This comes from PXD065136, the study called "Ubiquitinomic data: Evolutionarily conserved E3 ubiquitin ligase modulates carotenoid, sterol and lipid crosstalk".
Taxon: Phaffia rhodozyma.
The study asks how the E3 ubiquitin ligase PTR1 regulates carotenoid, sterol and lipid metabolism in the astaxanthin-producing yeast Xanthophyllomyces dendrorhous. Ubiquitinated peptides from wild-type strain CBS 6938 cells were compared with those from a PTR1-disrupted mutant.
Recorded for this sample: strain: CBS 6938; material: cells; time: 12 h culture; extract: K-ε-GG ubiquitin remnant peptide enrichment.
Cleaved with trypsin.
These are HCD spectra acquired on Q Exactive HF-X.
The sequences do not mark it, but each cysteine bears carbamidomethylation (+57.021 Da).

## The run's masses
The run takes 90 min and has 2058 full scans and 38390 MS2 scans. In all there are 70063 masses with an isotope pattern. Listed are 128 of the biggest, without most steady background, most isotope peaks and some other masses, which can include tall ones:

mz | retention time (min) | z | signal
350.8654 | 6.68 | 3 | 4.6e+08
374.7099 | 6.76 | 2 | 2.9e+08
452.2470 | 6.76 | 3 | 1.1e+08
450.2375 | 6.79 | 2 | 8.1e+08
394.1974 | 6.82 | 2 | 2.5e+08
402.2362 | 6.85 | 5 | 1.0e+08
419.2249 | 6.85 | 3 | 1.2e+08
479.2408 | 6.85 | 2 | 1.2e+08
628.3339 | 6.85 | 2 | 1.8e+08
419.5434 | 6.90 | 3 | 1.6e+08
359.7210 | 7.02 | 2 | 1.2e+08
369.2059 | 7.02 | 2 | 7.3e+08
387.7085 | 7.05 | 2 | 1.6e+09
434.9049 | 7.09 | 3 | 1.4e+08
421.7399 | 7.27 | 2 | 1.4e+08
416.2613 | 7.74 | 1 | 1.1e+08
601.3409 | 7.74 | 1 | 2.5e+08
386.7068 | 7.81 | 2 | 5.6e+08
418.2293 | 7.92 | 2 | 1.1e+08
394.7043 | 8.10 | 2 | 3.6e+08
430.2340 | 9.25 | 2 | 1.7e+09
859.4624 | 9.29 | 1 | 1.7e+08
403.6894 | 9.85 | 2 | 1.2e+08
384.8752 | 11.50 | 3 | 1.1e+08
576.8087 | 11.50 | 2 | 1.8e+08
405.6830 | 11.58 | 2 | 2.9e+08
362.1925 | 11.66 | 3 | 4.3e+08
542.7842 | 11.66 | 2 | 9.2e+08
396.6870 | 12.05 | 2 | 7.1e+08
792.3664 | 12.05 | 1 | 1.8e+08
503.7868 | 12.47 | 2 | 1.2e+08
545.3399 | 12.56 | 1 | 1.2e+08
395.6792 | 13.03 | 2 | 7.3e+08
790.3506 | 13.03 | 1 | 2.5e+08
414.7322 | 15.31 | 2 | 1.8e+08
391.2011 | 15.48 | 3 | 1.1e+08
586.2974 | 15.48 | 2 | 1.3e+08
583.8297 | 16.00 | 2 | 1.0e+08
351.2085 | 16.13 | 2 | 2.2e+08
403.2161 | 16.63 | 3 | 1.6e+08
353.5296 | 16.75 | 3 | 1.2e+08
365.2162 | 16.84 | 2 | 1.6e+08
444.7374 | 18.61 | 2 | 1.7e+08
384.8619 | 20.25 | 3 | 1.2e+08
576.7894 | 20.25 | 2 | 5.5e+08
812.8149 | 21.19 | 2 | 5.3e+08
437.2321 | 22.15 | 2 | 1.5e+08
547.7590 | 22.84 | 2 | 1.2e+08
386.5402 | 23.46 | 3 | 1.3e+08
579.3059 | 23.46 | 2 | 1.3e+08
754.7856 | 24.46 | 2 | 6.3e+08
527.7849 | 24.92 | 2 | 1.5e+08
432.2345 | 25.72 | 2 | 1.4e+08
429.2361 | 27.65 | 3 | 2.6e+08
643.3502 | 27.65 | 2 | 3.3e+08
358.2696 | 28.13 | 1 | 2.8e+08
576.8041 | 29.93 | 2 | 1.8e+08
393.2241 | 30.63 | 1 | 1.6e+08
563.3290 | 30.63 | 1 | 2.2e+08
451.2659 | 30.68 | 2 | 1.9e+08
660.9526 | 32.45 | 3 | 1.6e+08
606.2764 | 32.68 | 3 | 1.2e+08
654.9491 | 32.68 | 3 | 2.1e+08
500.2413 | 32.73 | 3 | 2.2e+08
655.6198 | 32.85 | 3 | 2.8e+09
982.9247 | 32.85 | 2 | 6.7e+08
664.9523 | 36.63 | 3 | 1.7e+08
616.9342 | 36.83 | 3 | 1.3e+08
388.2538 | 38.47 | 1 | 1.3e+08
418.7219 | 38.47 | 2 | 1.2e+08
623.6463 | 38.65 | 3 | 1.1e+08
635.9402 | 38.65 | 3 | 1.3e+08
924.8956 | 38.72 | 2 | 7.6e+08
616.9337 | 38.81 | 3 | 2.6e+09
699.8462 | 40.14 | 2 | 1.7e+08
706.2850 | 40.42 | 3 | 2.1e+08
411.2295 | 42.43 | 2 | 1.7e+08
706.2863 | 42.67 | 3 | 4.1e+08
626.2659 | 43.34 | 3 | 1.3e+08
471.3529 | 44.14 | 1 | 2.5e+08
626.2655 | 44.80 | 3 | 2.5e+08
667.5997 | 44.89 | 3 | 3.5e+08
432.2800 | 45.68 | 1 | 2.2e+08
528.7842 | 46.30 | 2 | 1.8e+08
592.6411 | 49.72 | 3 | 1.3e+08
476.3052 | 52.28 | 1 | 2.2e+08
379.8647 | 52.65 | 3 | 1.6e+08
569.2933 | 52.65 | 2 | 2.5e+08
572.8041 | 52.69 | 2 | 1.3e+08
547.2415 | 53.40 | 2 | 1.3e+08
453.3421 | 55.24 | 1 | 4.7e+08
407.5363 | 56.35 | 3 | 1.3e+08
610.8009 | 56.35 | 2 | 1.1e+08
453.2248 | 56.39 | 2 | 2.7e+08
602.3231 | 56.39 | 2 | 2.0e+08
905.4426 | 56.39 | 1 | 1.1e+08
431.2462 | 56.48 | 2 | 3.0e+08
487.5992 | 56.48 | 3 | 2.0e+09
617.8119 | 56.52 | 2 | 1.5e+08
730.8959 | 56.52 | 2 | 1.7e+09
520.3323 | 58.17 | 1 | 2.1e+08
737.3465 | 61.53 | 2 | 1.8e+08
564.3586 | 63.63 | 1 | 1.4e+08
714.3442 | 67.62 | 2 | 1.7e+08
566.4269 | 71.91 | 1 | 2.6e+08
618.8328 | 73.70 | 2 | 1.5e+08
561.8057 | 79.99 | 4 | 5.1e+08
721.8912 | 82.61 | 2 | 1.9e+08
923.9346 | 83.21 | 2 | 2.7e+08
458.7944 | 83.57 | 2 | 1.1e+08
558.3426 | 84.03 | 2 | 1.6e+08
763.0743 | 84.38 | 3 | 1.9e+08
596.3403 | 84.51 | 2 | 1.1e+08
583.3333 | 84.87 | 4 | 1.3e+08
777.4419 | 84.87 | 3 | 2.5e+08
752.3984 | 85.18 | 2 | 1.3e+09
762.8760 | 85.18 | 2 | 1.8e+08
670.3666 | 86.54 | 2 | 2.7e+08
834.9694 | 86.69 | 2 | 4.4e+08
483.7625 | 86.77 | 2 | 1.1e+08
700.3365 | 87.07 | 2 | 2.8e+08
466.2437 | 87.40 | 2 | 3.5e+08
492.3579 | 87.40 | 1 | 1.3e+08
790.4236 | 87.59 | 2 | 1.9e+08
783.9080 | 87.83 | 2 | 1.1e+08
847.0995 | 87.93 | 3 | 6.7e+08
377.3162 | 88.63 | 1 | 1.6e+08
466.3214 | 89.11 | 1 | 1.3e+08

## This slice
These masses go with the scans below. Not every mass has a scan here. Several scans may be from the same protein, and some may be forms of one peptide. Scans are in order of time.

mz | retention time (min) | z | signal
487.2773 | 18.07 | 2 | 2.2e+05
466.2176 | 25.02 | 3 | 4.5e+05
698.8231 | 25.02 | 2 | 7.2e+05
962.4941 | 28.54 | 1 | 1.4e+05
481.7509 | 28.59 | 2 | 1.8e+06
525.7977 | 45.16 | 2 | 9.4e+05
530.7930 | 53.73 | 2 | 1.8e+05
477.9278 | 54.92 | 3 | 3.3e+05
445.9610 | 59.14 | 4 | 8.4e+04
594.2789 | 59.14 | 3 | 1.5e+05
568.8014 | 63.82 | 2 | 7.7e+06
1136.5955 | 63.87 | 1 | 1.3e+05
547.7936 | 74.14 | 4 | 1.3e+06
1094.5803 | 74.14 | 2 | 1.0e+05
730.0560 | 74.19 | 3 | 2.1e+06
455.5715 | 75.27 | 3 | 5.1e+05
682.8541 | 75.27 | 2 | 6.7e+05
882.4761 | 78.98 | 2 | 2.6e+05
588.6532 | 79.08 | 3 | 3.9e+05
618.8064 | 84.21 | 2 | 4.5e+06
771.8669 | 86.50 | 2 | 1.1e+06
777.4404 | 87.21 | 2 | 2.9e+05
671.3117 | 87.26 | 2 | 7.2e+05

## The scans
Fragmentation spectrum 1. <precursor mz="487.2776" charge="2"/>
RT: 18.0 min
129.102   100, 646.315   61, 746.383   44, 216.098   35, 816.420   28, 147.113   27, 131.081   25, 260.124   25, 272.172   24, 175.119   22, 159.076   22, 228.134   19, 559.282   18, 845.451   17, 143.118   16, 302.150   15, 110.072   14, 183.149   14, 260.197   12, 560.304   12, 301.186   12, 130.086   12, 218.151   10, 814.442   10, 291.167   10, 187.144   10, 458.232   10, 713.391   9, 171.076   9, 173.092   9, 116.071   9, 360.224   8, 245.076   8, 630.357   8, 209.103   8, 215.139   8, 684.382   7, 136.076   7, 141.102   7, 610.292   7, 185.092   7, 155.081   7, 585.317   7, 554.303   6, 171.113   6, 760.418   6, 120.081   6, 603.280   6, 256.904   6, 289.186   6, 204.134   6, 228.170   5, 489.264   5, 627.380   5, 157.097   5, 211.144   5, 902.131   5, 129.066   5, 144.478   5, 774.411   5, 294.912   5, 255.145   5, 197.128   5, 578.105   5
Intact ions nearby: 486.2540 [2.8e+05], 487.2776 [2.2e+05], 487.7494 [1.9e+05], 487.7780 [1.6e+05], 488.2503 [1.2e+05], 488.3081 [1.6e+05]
Proposed peptide: KVWAEAAAK
Est. probability: 99%
Marked peaks: 129.10 y1-H2O; 130.09 y1-NH3; 147.11 y1; 211.14 b2-NH3; 218.15 y2; 228.17 b2; 289.19 y3; 360.22 y4; 489.26 y5; 560.30 y6; 746.38 y7; 845.45 y8
Probable co-eluting peptide: SAGLSTGEPR, 2+, precursor 487.75. Ions: 159.08 b2; 175.12 y1; 216.10 b3; 272.17 y2; 458.23 y4; 559.28 y5; 646.32 y6; 816.42 y8

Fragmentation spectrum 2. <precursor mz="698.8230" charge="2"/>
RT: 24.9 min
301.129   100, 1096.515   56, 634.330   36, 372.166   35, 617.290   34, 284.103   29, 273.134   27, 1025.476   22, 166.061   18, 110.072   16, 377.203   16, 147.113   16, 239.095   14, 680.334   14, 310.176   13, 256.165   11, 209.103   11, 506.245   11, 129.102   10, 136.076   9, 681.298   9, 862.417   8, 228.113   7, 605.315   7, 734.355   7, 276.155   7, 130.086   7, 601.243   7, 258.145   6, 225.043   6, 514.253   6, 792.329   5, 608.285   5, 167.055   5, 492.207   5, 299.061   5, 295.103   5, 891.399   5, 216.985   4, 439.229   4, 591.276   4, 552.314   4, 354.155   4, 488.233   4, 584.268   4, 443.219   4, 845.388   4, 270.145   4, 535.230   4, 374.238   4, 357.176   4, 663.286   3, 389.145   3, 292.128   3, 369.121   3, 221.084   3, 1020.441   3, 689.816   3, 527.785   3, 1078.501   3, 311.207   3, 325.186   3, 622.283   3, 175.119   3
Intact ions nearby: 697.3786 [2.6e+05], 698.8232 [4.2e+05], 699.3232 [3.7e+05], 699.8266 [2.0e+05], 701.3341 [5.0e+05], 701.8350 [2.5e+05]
Proposed peptide: YHAYQEVETEK
Est. probability: 99%
Marked peaks: 110.07 imm(H); 129.10 y1-H2O; 130.09 y1-NH3; 136.08 imm(Y); 147.11 y1; 209.10 int(HA); 258.15 y2-H2O; 273.13 a2; 276.16 y2; 292.13 int(YQ); 301.13 b2; 354.16 b3-H2O; 357.18 int(QEV); 372.17 b3; 377.20 y3; 488.23 y4-H2O; 492.21 int(AYQE); 506.25 y4; 535.23 b4; 605.32 y5; 608.29 y10-H2O²⁺; 617.29 y10²⁺; 663.29 b5; 689.82 precursor-H2O²⁺; 734.36 y6; 792.33 b6; 845.39 y7-NH3; 862.42 y7; 891.40 b7; 1020.44 b8; 1025.48 y8; 1078.50 y9-H2O; 1096.52 y9

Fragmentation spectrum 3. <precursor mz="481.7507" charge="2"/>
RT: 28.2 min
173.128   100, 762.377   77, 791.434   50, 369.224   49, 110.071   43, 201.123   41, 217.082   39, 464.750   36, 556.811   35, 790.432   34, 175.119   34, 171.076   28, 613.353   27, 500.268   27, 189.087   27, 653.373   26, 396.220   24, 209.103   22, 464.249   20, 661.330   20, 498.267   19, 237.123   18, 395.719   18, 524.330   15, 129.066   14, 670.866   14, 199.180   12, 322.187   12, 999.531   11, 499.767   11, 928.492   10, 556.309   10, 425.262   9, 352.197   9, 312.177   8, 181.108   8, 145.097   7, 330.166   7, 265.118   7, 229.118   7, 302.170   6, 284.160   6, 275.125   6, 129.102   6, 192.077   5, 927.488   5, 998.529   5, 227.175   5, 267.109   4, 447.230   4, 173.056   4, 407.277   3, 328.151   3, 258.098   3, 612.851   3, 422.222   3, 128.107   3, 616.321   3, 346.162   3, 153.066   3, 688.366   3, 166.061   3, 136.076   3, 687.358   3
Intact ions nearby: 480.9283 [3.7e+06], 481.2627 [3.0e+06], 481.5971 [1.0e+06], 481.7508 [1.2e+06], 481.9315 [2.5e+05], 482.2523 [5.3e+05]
Proposed peptide: TVTYEPPR
Est. probability: 99%
Marked peaks: 136.08 imm(Y); 173.13 a2; 175.12 y1; 201.12 b2; 284.16 b3-H2O; 302.17 b3; 352.20 y3-NH3; 369.22 y3; 422.22 y7-H2O²⁺; 498.27 y4; 661.33 y5; 762.38 y6
Probable co-eluting peptide: TDIIAHHEVLHR, 3+, precursor 480.93. Ions: 217.08 b2; 312.18 y2; 330.17 b3; 425.26 y3; 524.33 y4; 653.37 y5; 790.43 y6; 927.49 y7; 998.53 y8

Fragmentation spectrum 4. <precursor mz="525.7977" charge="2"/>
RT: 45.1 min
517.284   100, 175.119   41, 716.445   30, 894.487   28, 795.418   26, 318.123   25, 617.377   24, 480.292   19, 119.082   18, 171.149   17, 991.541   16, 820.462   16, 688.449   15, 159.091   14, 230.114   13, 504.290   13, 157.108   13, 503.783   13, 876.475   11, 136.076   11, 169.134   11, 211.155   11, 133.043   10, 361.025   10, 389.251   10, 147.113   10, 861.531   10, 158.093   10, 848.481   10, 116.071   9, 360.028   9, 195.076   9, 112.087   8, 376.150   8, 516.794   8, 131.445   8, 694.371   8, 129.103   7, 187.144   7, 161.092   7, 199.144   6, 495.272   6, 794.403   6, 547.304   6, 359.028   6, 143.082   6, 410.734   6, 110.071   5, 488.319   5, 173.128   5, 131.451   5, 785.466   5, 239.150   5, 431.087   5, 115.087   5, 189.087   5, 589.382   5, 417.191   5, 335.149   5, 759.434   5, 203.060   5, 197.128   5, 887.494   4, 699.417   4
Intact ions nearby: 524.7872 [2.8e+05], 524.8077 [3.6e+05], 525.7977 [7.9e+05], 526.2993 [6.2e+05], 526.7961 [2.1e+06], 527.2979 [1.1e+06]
Proposed peptide: RVTFLVCR
Est. probability: 99%
Marked peaks: 112.09 imm(R-NH3); 133.04 imm(C(cam)); 157.11 y1-H2O; 158.09 y1-NH3; 175.12 y1; 239.15 b2-NH3; 318.12 y2-NH3; 335.15 y2; 417.19 y3-NH3; 504.29 b4; 516.79 precursor-H2O²⁺; 517.28 precursor-NH3²⁺; 547.30 y4; 589.38 a5; 617.38 b5; 688.45 a6; 694.37 y5; 699.42 b6-NH3; 716.45 b6; 795.42 y6; 848.48 a7; 876.48 b7; 894.49 y7

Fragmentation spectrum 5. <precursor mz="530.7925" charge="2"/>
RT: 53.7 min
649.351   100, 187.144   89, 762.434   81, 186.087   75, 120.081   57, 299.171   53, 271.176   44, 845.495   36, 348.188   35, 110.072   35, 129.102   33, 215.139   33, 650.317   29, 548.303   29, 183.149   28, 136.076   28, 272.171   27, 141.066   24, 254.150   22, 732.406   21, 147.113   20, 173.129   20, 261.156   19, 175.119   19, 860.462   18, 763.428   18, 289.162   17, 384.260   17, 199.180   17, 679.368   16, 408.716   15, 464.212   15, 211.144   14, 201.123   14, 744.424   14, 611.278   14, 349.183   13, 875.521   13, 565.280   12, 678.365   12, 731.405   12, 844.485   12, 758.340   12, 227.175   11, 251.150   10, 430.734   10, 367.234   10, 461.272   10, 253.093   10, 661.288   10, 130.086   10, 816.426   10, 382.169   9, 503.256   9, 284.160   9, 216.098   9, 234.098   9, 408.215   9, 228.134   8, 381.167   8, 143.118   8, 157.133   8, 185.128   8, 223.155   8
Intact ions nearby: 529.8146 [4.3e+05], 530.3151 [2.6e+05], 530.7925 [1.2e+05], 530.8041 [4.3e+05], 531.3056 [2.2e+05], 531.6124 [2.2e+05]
Proposed peptide: VTPIFVDNR
Est. probability: 75%
Other contenders: something else 25%
Marked peaks: 120.08 imm(F); 173.13 a2; 175.12 y1; 201.12 b2; 289.16 y2; 430.73 y7²⁺; 503.26 y4; 860.46 y7
Probable co-eluting peptide: GGALLTSLSNK, 2+, precursor 530.80. Ions: 147.11 y1; 186.09 b3; 261.16 y2; 299.17 b4; 348.19 y3; 461.27 y4; 548.30 y5; 649.35 y6; 762.43 y7; 875.52 y8

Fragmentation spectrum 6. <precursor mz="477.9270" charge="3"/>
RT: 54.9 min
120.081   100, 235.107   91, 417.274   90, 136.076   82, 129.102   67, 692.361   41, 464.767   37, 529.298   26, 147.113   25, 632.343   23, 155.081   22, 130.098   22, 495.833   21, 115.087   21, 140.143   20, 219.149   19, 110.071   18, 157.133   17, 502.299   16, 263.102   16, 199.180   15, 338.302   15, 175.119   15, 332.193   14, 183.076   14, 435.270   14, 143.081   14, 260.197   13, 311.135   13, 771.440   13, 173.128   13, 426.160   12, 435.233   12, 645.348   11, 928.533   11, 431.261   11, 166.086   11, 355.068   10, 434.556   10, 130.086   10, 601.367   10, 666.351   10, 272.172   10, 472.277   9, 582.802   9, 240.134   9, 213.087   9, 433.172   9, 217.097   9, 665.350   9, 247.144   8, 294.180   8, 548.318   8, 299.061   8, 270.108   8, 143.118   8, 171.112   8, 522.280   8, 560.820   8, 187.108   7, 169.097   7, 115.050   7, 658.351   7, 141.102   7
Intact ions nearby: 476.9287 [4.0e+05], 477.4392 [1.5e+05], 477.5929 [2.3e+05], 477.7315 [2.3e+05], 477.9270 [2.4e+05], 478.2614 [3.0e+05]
Proposed peptide: AAFVDPAKPSMGIK
Est. probability: 90%
Marked peaks: 115.09 a2; 120.08 imm(F); 129.10 y1-H2O; 130.09 y1-NH3; 143.08 b2; 147.11 y1; 260.20 y2; 464.77 y9²⁺; 522.28 y10²⁺; 632.34 y6; 645.35 y12²⁺; 928.53 y9
Probable co-eluting peptide: KLYCVYVAVGQK, 3+, precursor 476.60. Ions: 332.19 y3; 431.26 y4; 502.30 y5; 601.37 y6

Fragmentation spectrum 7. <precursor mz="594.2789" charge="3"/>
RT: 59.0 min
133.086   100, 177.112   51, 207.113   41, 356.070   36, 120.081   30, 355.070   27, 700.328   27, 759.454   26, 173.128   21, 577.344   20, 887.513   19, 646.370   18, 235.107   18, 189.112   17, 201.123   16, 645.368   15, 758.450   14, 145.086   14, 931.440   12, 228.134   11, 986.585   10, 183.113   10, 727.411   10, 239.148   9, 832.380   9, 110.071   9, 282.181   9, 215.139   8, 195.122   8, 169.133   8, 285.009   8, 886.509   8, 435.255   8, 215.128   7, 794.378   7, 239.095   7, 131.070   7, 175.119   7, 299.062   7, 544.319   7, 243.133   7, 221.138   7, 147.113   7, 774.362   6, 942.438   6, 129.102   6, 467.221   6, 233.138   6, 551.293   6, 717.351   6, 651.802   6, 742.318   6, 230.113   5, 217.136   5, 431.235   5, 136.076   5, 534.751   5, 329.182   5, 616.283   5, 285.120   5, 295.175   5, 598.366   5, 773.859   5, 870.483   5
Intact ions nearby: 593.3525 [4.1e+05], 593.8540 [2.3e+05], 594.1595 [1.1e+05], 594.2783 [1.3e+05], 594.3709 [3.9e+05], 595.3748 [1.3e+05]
Proposed peptide: SFFPAYHHQDFTQR
Est. probability: 99%
Marked peaks: 110.07 imm(H); 120.08 imm(F); 136.08 imm(Y); 175.12 y1; 207.11 a2; 235.11 b2; 467.22 y11³⁺; 534.75 y8²⁺; 551.29 y4; 616.28 y9²⁺; 651.80 y10²⁺; 700.33 y11²⁺; 773.86 y12²⁺; 774.36 y12²⁺ iso1; 794.38 y6; 832.38 b7-H2O; 931.44 y7

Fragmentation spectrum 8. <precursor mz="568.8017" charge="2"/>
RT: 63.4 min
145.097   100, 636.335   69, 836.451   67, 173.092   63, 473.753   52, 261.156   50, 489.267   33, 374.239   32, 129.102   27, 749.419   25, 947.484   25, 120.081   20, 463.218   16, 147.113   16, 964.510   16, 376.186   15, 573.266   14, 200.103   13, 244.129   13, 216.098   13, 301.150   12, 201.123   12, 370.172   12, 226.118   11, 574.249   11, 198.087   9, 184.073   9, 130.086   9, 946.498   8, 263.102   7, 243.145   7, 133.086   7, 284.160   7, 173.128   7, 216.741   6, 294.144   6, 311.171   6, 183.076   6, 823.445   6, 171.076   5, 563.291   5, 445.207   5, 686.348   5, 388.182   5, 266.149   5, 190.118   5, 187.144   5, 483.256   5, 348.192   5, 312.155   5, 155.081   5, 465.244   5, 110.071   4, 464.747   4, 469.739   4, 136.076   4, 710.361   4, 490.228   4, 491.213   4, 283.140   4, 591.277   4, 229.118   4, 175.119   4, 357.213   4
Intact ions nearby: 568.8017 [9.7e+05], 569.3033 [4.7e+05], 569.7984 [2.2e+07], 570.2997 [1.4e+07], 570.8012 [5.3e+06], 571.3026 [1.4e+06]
Proposed peptide: TAQSIFDINK
Est. probability: 99%
Marked peaks: 120.08 imm(F); 129.10 y1-H2O; 130.09 y1-NH3; 145.10 a2; 147.11 y1; 155.08 b2-H2O; 173.09 b2; 173.13 int(SI-CO); 198.09 int(QS-H2O); 200.10 int(AQ); 201.12 int(SI); 216.10 int(QS); 229.12 int(DI); 243.15 y2-H2O; 244.13 y2-NH3; 261.16 y2; 263.10 int(FD); 283.14 b3-H2O; 301.15 b3; 348.19 int(SIF); 357.21 y3-NH3; 370.17 b4-H2O; 374.24 y3; 376.19 int(IFD); 388.18 b4; 463.22 int(SIFD); 473.75 y8-H2O²⁺; 483.26 b5-H2O; 489.27 y4; 490.23 int(FDIN); 636.34 y5; 749.42 y6; 836.45 y7; 946.50 y8-H2O; 947.48 y8-NH3; 964.51 y8

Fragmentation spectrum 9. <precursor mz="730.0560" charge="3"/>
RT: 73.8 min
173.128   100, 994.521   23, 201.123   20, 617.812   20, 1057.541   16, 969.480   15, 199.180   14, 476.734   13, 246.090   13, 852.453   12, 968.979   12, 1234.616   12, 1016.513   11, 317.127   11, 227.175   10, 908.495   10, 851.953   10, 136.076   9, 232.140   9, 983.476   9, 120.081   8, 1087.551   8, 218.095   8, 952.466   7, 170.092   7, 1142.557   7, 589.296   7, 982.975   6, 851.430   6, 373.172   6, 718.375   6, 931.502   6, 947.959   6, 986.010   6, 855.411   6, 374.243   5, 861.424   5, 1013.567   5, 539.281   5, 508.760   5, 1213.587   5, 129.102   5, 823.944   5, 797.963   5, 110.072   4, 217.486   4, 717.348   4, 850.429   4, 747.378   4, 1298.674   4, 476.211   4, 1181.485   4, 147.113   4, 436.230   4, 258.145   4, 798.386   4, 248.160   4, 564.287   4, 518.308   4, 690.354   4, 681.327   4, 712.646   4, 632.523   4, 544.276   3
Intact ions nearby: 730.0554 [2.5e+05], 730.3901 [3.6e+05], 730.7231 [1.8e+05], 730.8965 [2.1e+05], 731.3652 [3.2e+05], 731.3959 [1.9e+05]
Proposed peptide: SIGDLGPLHLQPVNHAYQTK
Est. probability: 99%
Marked peaks: 110.07 imm(H); 129.10 y1-H2O; 136.08 imm(Y); 147.11 y1; 173.13 a2; 201.12 b2; 248.16 y2; 258.15 b3; 373.17 b4; 539.28 y4; 718.38 y12²⁺; 747.38 y6; 851.95 y15²⁺; 852.45 y15²⁺ iso1; 861.42 y7; 908.50 y16²⁺; 986.01 y18-NH3²⁺; 994.52 y18²⁺; 1057.54 y9; 1298.67 y11

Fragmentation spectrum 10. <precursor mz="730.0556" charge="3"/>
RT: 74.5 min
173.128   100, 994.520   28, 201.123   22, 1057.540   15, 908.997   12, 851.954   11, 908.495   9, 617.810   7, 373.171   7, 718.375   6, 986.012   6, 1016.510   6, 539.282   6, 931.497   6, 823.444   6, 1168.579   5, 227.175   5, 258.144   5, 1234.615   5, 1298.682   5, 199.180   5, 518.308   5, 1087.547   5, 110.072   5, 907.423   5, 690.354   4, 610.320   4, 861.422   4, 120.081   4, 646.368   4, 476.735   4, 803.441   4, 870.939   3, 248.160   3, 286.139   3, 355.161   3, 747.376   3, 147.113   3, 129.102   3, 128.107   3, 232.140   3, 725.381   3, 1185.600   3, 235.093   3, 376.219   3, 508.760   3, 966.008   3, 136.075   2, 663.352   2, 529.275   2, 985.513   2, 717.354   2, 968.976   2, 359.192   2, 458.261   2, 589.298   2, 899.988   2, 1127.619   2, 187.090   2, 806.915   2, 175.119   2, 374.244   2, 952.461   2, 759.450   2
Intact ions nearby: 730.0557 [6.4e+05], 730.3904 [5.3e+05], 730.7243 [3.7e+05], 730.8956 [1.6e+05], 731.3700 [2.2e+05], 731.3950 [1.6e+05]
The same precursor as scan 9. Shared peaks include that scan's y6, y7, y9, y11, y12²⁺, y15²⁺, y16²⁺ and y18²⁺.
Proposed peptide: SIGDLGPLHLQPVNHAYQTK
Est. probability: 99%
Marked peaks: 110.07 imm(H); 129.10 y1-H2O; 136.08 imm(Y); 147.11 y1; 173.13 a2; 201.12 b2; 248.16 y2; 258.14 b3; 286.14 int(IGD); 355.16 b4-H2O; 359.19 y3-NH3; 373.17 b4; 376.22 y3; 529.28 y9²⁺; 539.28 y4; 610.32 y5; 663.35 y18³⁺; 718.38 y12²⁺; 747.38 y6; 823.44 y14²⁺; 851.95 y15²⁺; 861.42 y7; 899.99 y16-NH3²⁺; 908.50 y16²⁺; 909.00 y16²⁺ iso1; 966.01 y17²⁺; 985.51 y18-H2O²⁺; 986.01 y18-NH3²⁺; 994.52 y18²⁺; 1057.54 y9; 1168.58 y10-NH3; 1185.60 y10; 1298.68 y11

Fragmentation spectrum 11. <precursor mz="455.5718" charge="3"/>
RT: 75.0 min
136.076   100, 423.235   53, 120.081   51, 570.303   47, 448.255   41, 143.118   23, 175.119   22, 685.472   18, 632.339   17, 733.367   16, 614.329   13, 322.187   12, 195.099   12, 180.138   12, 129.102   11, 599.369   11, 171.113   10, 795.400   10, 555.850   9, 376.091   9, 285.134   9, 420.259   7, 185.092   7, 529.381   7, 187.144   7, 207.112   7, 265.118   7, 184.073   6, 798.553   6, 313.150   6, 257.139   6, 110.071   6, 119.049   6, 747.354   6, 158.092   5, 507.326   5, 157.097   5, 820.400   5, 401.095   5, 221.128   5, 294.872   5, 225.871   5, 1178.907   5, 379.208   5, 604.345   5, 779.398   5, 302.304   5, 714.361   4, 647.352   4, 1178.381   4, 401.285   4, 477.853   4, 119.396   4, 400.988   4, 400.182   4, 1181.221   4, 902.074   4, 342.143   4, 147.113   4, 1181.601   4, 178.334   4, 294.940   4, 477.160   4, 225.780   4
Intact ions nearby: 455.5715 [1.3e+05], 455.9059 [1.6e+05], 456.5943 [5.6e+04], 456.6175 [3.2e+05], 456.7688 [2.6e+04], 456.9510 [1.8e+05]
Proposed peptide: KGVYPSYFTFR
Est. probability: 99%
Marked peaks: 120.08 imm(F); 129.10 int(GV-CO); 136.08 imm(Y); 157.10 int(GV); 158.09 y1-NH3; 175.12 y1; 185.09 int(PS); 322.19 y2; 420.26 a4; 423.24 y3; 448.26 b4; 570.30 y4; 604.35 a6; 614.33 b6-H2O; 632.34 b6; 733.37 y5; 795.40 b7; 820.40 y6

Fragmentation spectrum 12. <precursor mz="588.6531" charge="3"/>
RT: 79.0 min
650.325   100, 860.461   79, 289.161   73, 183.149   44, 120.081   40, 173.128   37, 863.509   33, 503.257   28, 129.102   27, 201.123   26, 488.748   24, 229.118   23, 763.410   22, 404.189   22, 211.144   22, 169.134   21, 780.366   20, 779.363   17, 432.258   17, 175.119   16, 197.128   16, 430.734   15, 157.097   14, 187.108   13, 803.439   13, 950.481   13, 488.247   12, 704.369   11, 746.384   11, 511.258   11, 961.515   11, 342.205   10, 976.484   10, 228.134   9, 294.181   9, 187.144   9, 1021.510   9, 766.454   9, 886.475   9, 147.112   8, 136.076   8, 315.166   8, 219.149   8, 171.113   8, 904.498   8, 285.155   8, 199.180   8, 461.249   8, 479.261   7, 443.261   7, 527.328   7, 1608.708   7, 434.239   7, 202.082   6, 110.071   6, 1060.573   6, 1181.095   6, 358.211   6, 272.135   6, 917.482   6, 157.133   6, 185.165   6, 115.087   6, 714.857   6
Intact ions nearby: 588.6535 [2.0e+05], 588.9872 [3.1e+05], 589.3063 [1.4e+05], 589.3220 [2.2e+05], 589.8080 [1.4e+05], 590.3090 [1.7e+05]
Proposed peptide: LSNFK[GG]VTPIFVDNR
Est. probability: 99%
Marked peaks: 120.08 imm(F); 173.13 a2; 175.12 y1; 183.15 int(PI-CO); 201.12 b2; 202.08 int(SN); 211.14 int(PI); 272.14 y2-NH3; 289.16 y2; 315.17 b3; 358.21 int(PIF); 404.19 y3; 430.73 y7²⁺; 443.26 int(K[GG]VT); 503.26 y4; 650.33 y5; 704.37 b5; 746.38 y6-NH3; 763.41 y6; 803.44 b6; 860.46 y7; 886.48 b7-H2O; 961.52 y8; 1060.57 y9

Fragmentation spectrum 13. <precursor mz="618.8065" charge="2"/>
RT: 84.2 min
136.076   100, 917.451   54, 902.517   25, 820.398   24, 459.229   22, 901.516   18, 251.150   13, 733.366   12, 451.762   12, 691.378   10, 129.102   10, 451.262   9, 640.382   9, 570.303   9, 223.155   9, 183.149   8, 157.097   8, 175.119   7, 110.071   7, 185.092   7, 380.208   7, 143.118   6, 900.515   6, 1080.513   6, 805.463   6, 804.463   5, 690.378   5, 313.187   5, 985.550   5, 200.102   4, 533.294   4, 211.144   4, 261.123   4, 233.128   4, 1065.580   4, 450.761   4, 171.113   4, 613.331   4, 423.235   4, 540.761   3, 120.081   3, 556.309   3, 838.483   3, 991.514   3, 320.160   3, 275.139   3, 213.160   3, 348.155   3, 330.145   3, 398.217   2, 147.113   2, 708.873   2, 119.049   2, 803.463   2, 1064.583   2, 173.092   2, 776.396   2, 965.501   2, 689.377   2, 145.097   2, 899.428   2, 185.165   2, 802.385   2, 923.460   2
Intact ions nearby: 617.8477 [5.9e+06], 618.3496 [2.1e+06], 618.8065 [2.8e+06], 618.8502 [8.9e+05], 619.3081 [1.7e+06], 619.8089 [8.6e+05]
Relative to scan 11, this peptide measures about 128.10 Da lighter. Recurring here: that scan's y1, y3, y4, y5 and y6. Moved by the same mass: that scan's b4 to 320.16 (b3 here).
Proposed peptide: GVYPSYFTFR
Est. probability: 99%
Marked peaks: 120.08 imm(F); 129.10 a2; 136.08 imm(Y); 157.10 b2; 175.12 y1; 185.09 int(PS); 233.13 int(YP-CO); 261.12 int(YP); 320.16 b3; 330.15 int(YPS-H2O); 348.16 int(YPS); 423.24 y3; 459.23 y7²⁺; 540.76 y8²⁺; 570.30 y4; 733.37 y5; 802.39 y6-H2O; 820.40 y6; 917.45 y7; 1080.51 y8

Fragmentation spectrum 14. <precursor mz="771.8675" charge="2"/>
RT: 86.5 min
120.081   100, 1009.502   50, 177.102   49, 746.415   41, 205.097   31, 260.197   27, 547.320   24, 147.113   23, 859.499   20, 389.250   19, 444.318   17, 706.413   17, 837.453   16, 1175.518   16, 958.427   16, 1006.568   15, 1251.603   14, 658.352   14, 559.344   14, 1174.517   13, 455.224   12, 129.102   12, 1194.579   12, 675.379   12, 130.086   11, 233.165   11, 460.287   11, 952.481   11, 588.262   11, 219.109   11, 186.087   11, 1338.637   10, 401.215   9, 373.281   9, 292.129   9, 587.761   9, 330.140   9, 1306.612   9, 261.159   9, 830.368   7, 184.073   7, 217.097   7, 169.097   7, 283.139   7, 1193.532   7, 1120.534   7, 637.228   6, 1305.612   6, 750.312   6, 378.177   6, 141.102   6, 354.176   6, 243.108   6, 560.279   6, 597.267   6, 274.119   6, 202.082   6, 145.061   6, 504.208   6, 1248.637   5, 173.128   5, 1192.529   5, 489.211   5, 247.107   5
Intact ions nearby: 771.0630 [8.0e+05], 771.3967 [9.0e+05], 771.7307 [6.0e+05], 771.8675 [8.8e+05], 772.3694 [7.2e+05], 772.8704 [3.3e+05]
Proposed peptide: GFSGGQGDMFDAILK
Est. probability: 99%
Marked peaks: 120.08 imm(F); 129.10 y1-H2O; 130.09 y1-NH3; 145.06 int(SG); 147.11 y1; 177.10 a2; 184.07 int(SGG-H2O); 186.09 int(GQ); 202.08 int(SGG); 205.10 b2; 243.11 int(GGQ); 260.20 y2; 274.12 b3-H2O; 292.13 b3; 330.14 int(SGGQ); 373.28 y3; 444.32 y4; 559.34 y5; 560.28 y10-H2O²⁺; 706.41 y6; 837.45 y7; 952.48 y8; 1009.50 y9; 1120.53 y10-NH3; 1194.58 y11; 1251.60 y12; 1338.64 y13

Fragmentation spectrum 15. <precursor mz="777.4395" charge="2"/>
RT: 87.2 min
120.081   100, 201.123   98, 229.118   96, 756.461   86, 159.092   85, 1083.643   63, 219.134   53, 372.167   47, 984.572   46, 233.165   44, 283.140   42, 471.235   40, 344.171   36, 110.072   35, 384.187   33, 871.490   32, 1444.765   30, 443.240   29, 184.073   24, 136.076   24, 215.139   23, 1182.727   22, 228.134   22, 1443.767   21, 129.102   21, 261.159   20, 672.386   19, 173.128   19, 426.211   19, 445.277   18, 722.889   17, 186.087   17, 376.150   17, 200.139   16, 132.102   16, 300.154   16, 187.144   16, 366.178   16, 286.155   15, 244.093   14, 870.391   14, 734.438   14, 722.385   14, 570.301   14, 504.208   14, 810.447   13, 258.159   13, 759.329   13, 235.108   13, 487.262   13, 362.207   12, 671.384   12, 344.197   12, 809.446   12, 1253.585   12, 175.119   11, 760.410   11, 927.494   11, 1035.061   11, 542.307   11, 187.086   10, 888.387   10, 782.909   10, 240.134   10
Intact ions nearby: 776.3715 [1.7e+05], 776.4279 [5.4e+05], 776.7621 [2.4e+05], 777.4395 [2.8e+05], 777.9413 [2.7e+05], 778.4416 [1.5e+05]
Proposed peptide: GGAWVVLDPTINLAK
Est. probability: 99%
Marked peaks: 129.10 y1-H2O; 159.09 imm(W); 186.09 b3; 200.14 y2-H2O; 201.12 y2-NH3; 344.17 a4; 372.17 b4; 443.24 a5; 445.28 y4; 471.24 b5; 542.31 a6; 570.30 b6; 756.46 y7; 871.49 y8; 984.57 y9; 1083.64 y10

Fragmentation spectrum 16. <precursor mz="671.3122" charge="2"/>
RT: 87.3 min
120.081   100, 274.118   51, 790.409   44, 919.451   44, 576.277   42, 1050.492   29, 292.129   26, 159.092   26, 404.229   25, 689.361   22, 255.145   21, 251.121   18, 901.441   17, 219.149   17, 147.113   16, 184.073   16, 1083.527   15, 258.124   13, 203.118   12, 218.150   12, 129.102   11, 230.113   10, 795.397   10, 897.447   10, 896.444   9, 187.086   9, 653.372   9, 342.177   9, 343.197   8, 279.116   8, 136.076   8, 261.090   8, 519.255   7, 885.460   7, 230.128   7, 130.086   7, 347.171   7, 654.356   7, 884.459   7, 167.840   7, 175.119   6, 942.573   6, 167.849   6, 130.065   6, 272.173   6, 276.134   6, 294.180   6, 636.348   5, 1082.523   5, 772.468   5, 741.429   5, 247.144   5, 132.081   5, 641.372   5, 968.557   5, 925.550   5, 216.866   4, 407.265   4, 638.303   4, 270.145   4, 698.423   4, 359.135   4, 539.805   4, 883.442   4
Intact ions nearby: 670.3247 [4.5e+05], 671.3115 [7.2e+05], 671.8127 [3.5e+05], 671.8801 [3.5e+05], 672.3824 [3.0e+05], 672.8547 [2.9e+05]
Proposed peptide: GSFMETLGDWAK
Est. probability: 99%
Marked peaks: 120.08 imm(F); 129.10 y1-H2O; 130.09 y1-NH3; 147.11 y1; 159.09 imm(W); 218.15 y2; 230.13 int(WA-CO); 251.12 int(FM-CO); 258.12 int(WA); 261.09 int(ME); 274.12 b3-H2O; 279.12 int(FM); 292.13 b3; 359.14 int(GDW); 404.23 y3; 519.26 y4; 576.28 y5; 689.36 y6; 790.41 y7; 901.44 y8-H2O; 919.45 y8; 1050.49 y9

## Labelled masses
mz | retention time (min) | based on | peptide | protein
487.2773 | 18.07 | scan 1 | KVWAEAAAK | Acetyl CoA carboxylase (A0A0F7SL53)
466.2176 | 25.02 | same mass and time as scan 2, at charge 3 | YHAYQEVETEK | Acetyl CoA carboxylase (A0A0F7SL53)
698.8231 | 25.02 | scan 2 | YHAYQEVETEK | Acetyl CoA carboxylase (A0A0F7SL53)
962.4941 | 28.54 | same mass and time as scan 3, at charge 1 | TVTYEPPR | Acetyl CoA carboxylase (A0A0F7SL53)
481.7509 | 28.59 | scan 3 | TVTYEPPR | Acetyl CoA carboxylase (A0A0F7SL53)
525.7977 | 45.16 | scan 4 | RVTFLVCR | Acetyl CoA carboxylase (A0A0F7SL53)
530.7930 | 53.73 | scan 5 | VTPIFVDNR (uncertain) | Acetyl CoA carboxylase (A0A0F7SL53), if the peptide is right
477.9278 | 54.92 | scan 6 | AAFVDPAKPSMGIK | Acetyl CoA carboxylase (A0A0F7SL53)
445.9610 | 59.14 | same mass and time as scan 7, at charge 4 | SFFPAYHHQDFTQR | Acetyl CoA carboxylase (A0A0F7SL53)
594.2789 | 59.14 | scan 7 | SFFPAYHHQDFTQR | Acetyl CoA carboxylase (A0A0F7SL53)
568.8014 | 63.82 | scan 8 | TAQSIFDINK | Acetyl CoA carboxylase (A0A0F7SL53)
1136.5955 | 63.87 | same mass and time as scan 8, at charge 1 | TAQSIFDINK | Acetyl CoA carboxylase (A0A0F7SL53)
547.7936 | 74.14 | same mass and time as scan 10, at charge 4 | SIGDLGPLHLQPVNHAYQTK | Acetyl CoA carboxylase (A0A0F7SL53)
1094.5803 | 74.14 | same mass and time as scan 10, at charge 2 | SIGDLGPLHLQPVNHAYQTK | Acetyl CoA carboxylase (A0A0F7SL53)
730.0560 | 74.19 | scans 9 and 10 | SIGDLGPLHLQPVNHAYQTK | Acetyl CoA carboxylase (A0A0F7SL53)
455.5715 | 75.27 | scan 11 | KGVYPSYFTFR | Acetyl CoA carboxylase (A0A0F7SL53)
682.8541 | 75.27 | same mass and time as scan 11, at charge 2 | KGVYPSYFTFR | Acetyl CoA carboxylase (A0A0F7SL53)
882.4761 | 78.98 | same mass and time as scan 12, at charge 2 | LSNFK[GG]VTPIFVDNR | Acetyl CoA carboxylase (A0A0F7SL53)
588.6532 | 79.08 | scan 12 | LSNFK[GG]VTPIFVDNR | Acetyl CoA carboxylase (A0A0F7SL53)
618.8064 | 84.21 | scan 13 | GVYPSYFTFR | Acetyl CoA carboxylase (A0A0F7SL53)
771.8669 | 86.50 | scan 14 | GFSGGQGDMFDAILK | Acetyl CoA carboxylase (A0A0F7SL53)
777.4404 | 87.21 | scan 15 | GGAWVVLDPTINLAK | Acetyl CoA carboxylase (A0A0F7SL53)
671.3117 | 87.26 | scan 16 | GSFMETLGDWAK | Acetyl CoA carboxylase (A0A0F7SL53)

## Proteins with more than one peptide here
- Scans 1, 2, 3, 4, 6, 7, 8, 9, 10, 11, 12, 13, 14, 15 and 16: 14 peptides of Acetyl CoA carboxylase (A0A0F7SL53, Phaffia rhodozyma). These scans cover residues 1177-1190, 1241-1259, 1289-1302, 1439-1449, 1456-1475, 1506-1514, 1629-1642, 1817-1824, 1848-1859, 1916-1925, 1938-1952 and 1980-1994 of its 2214 residues. Scan 5 may belong here too.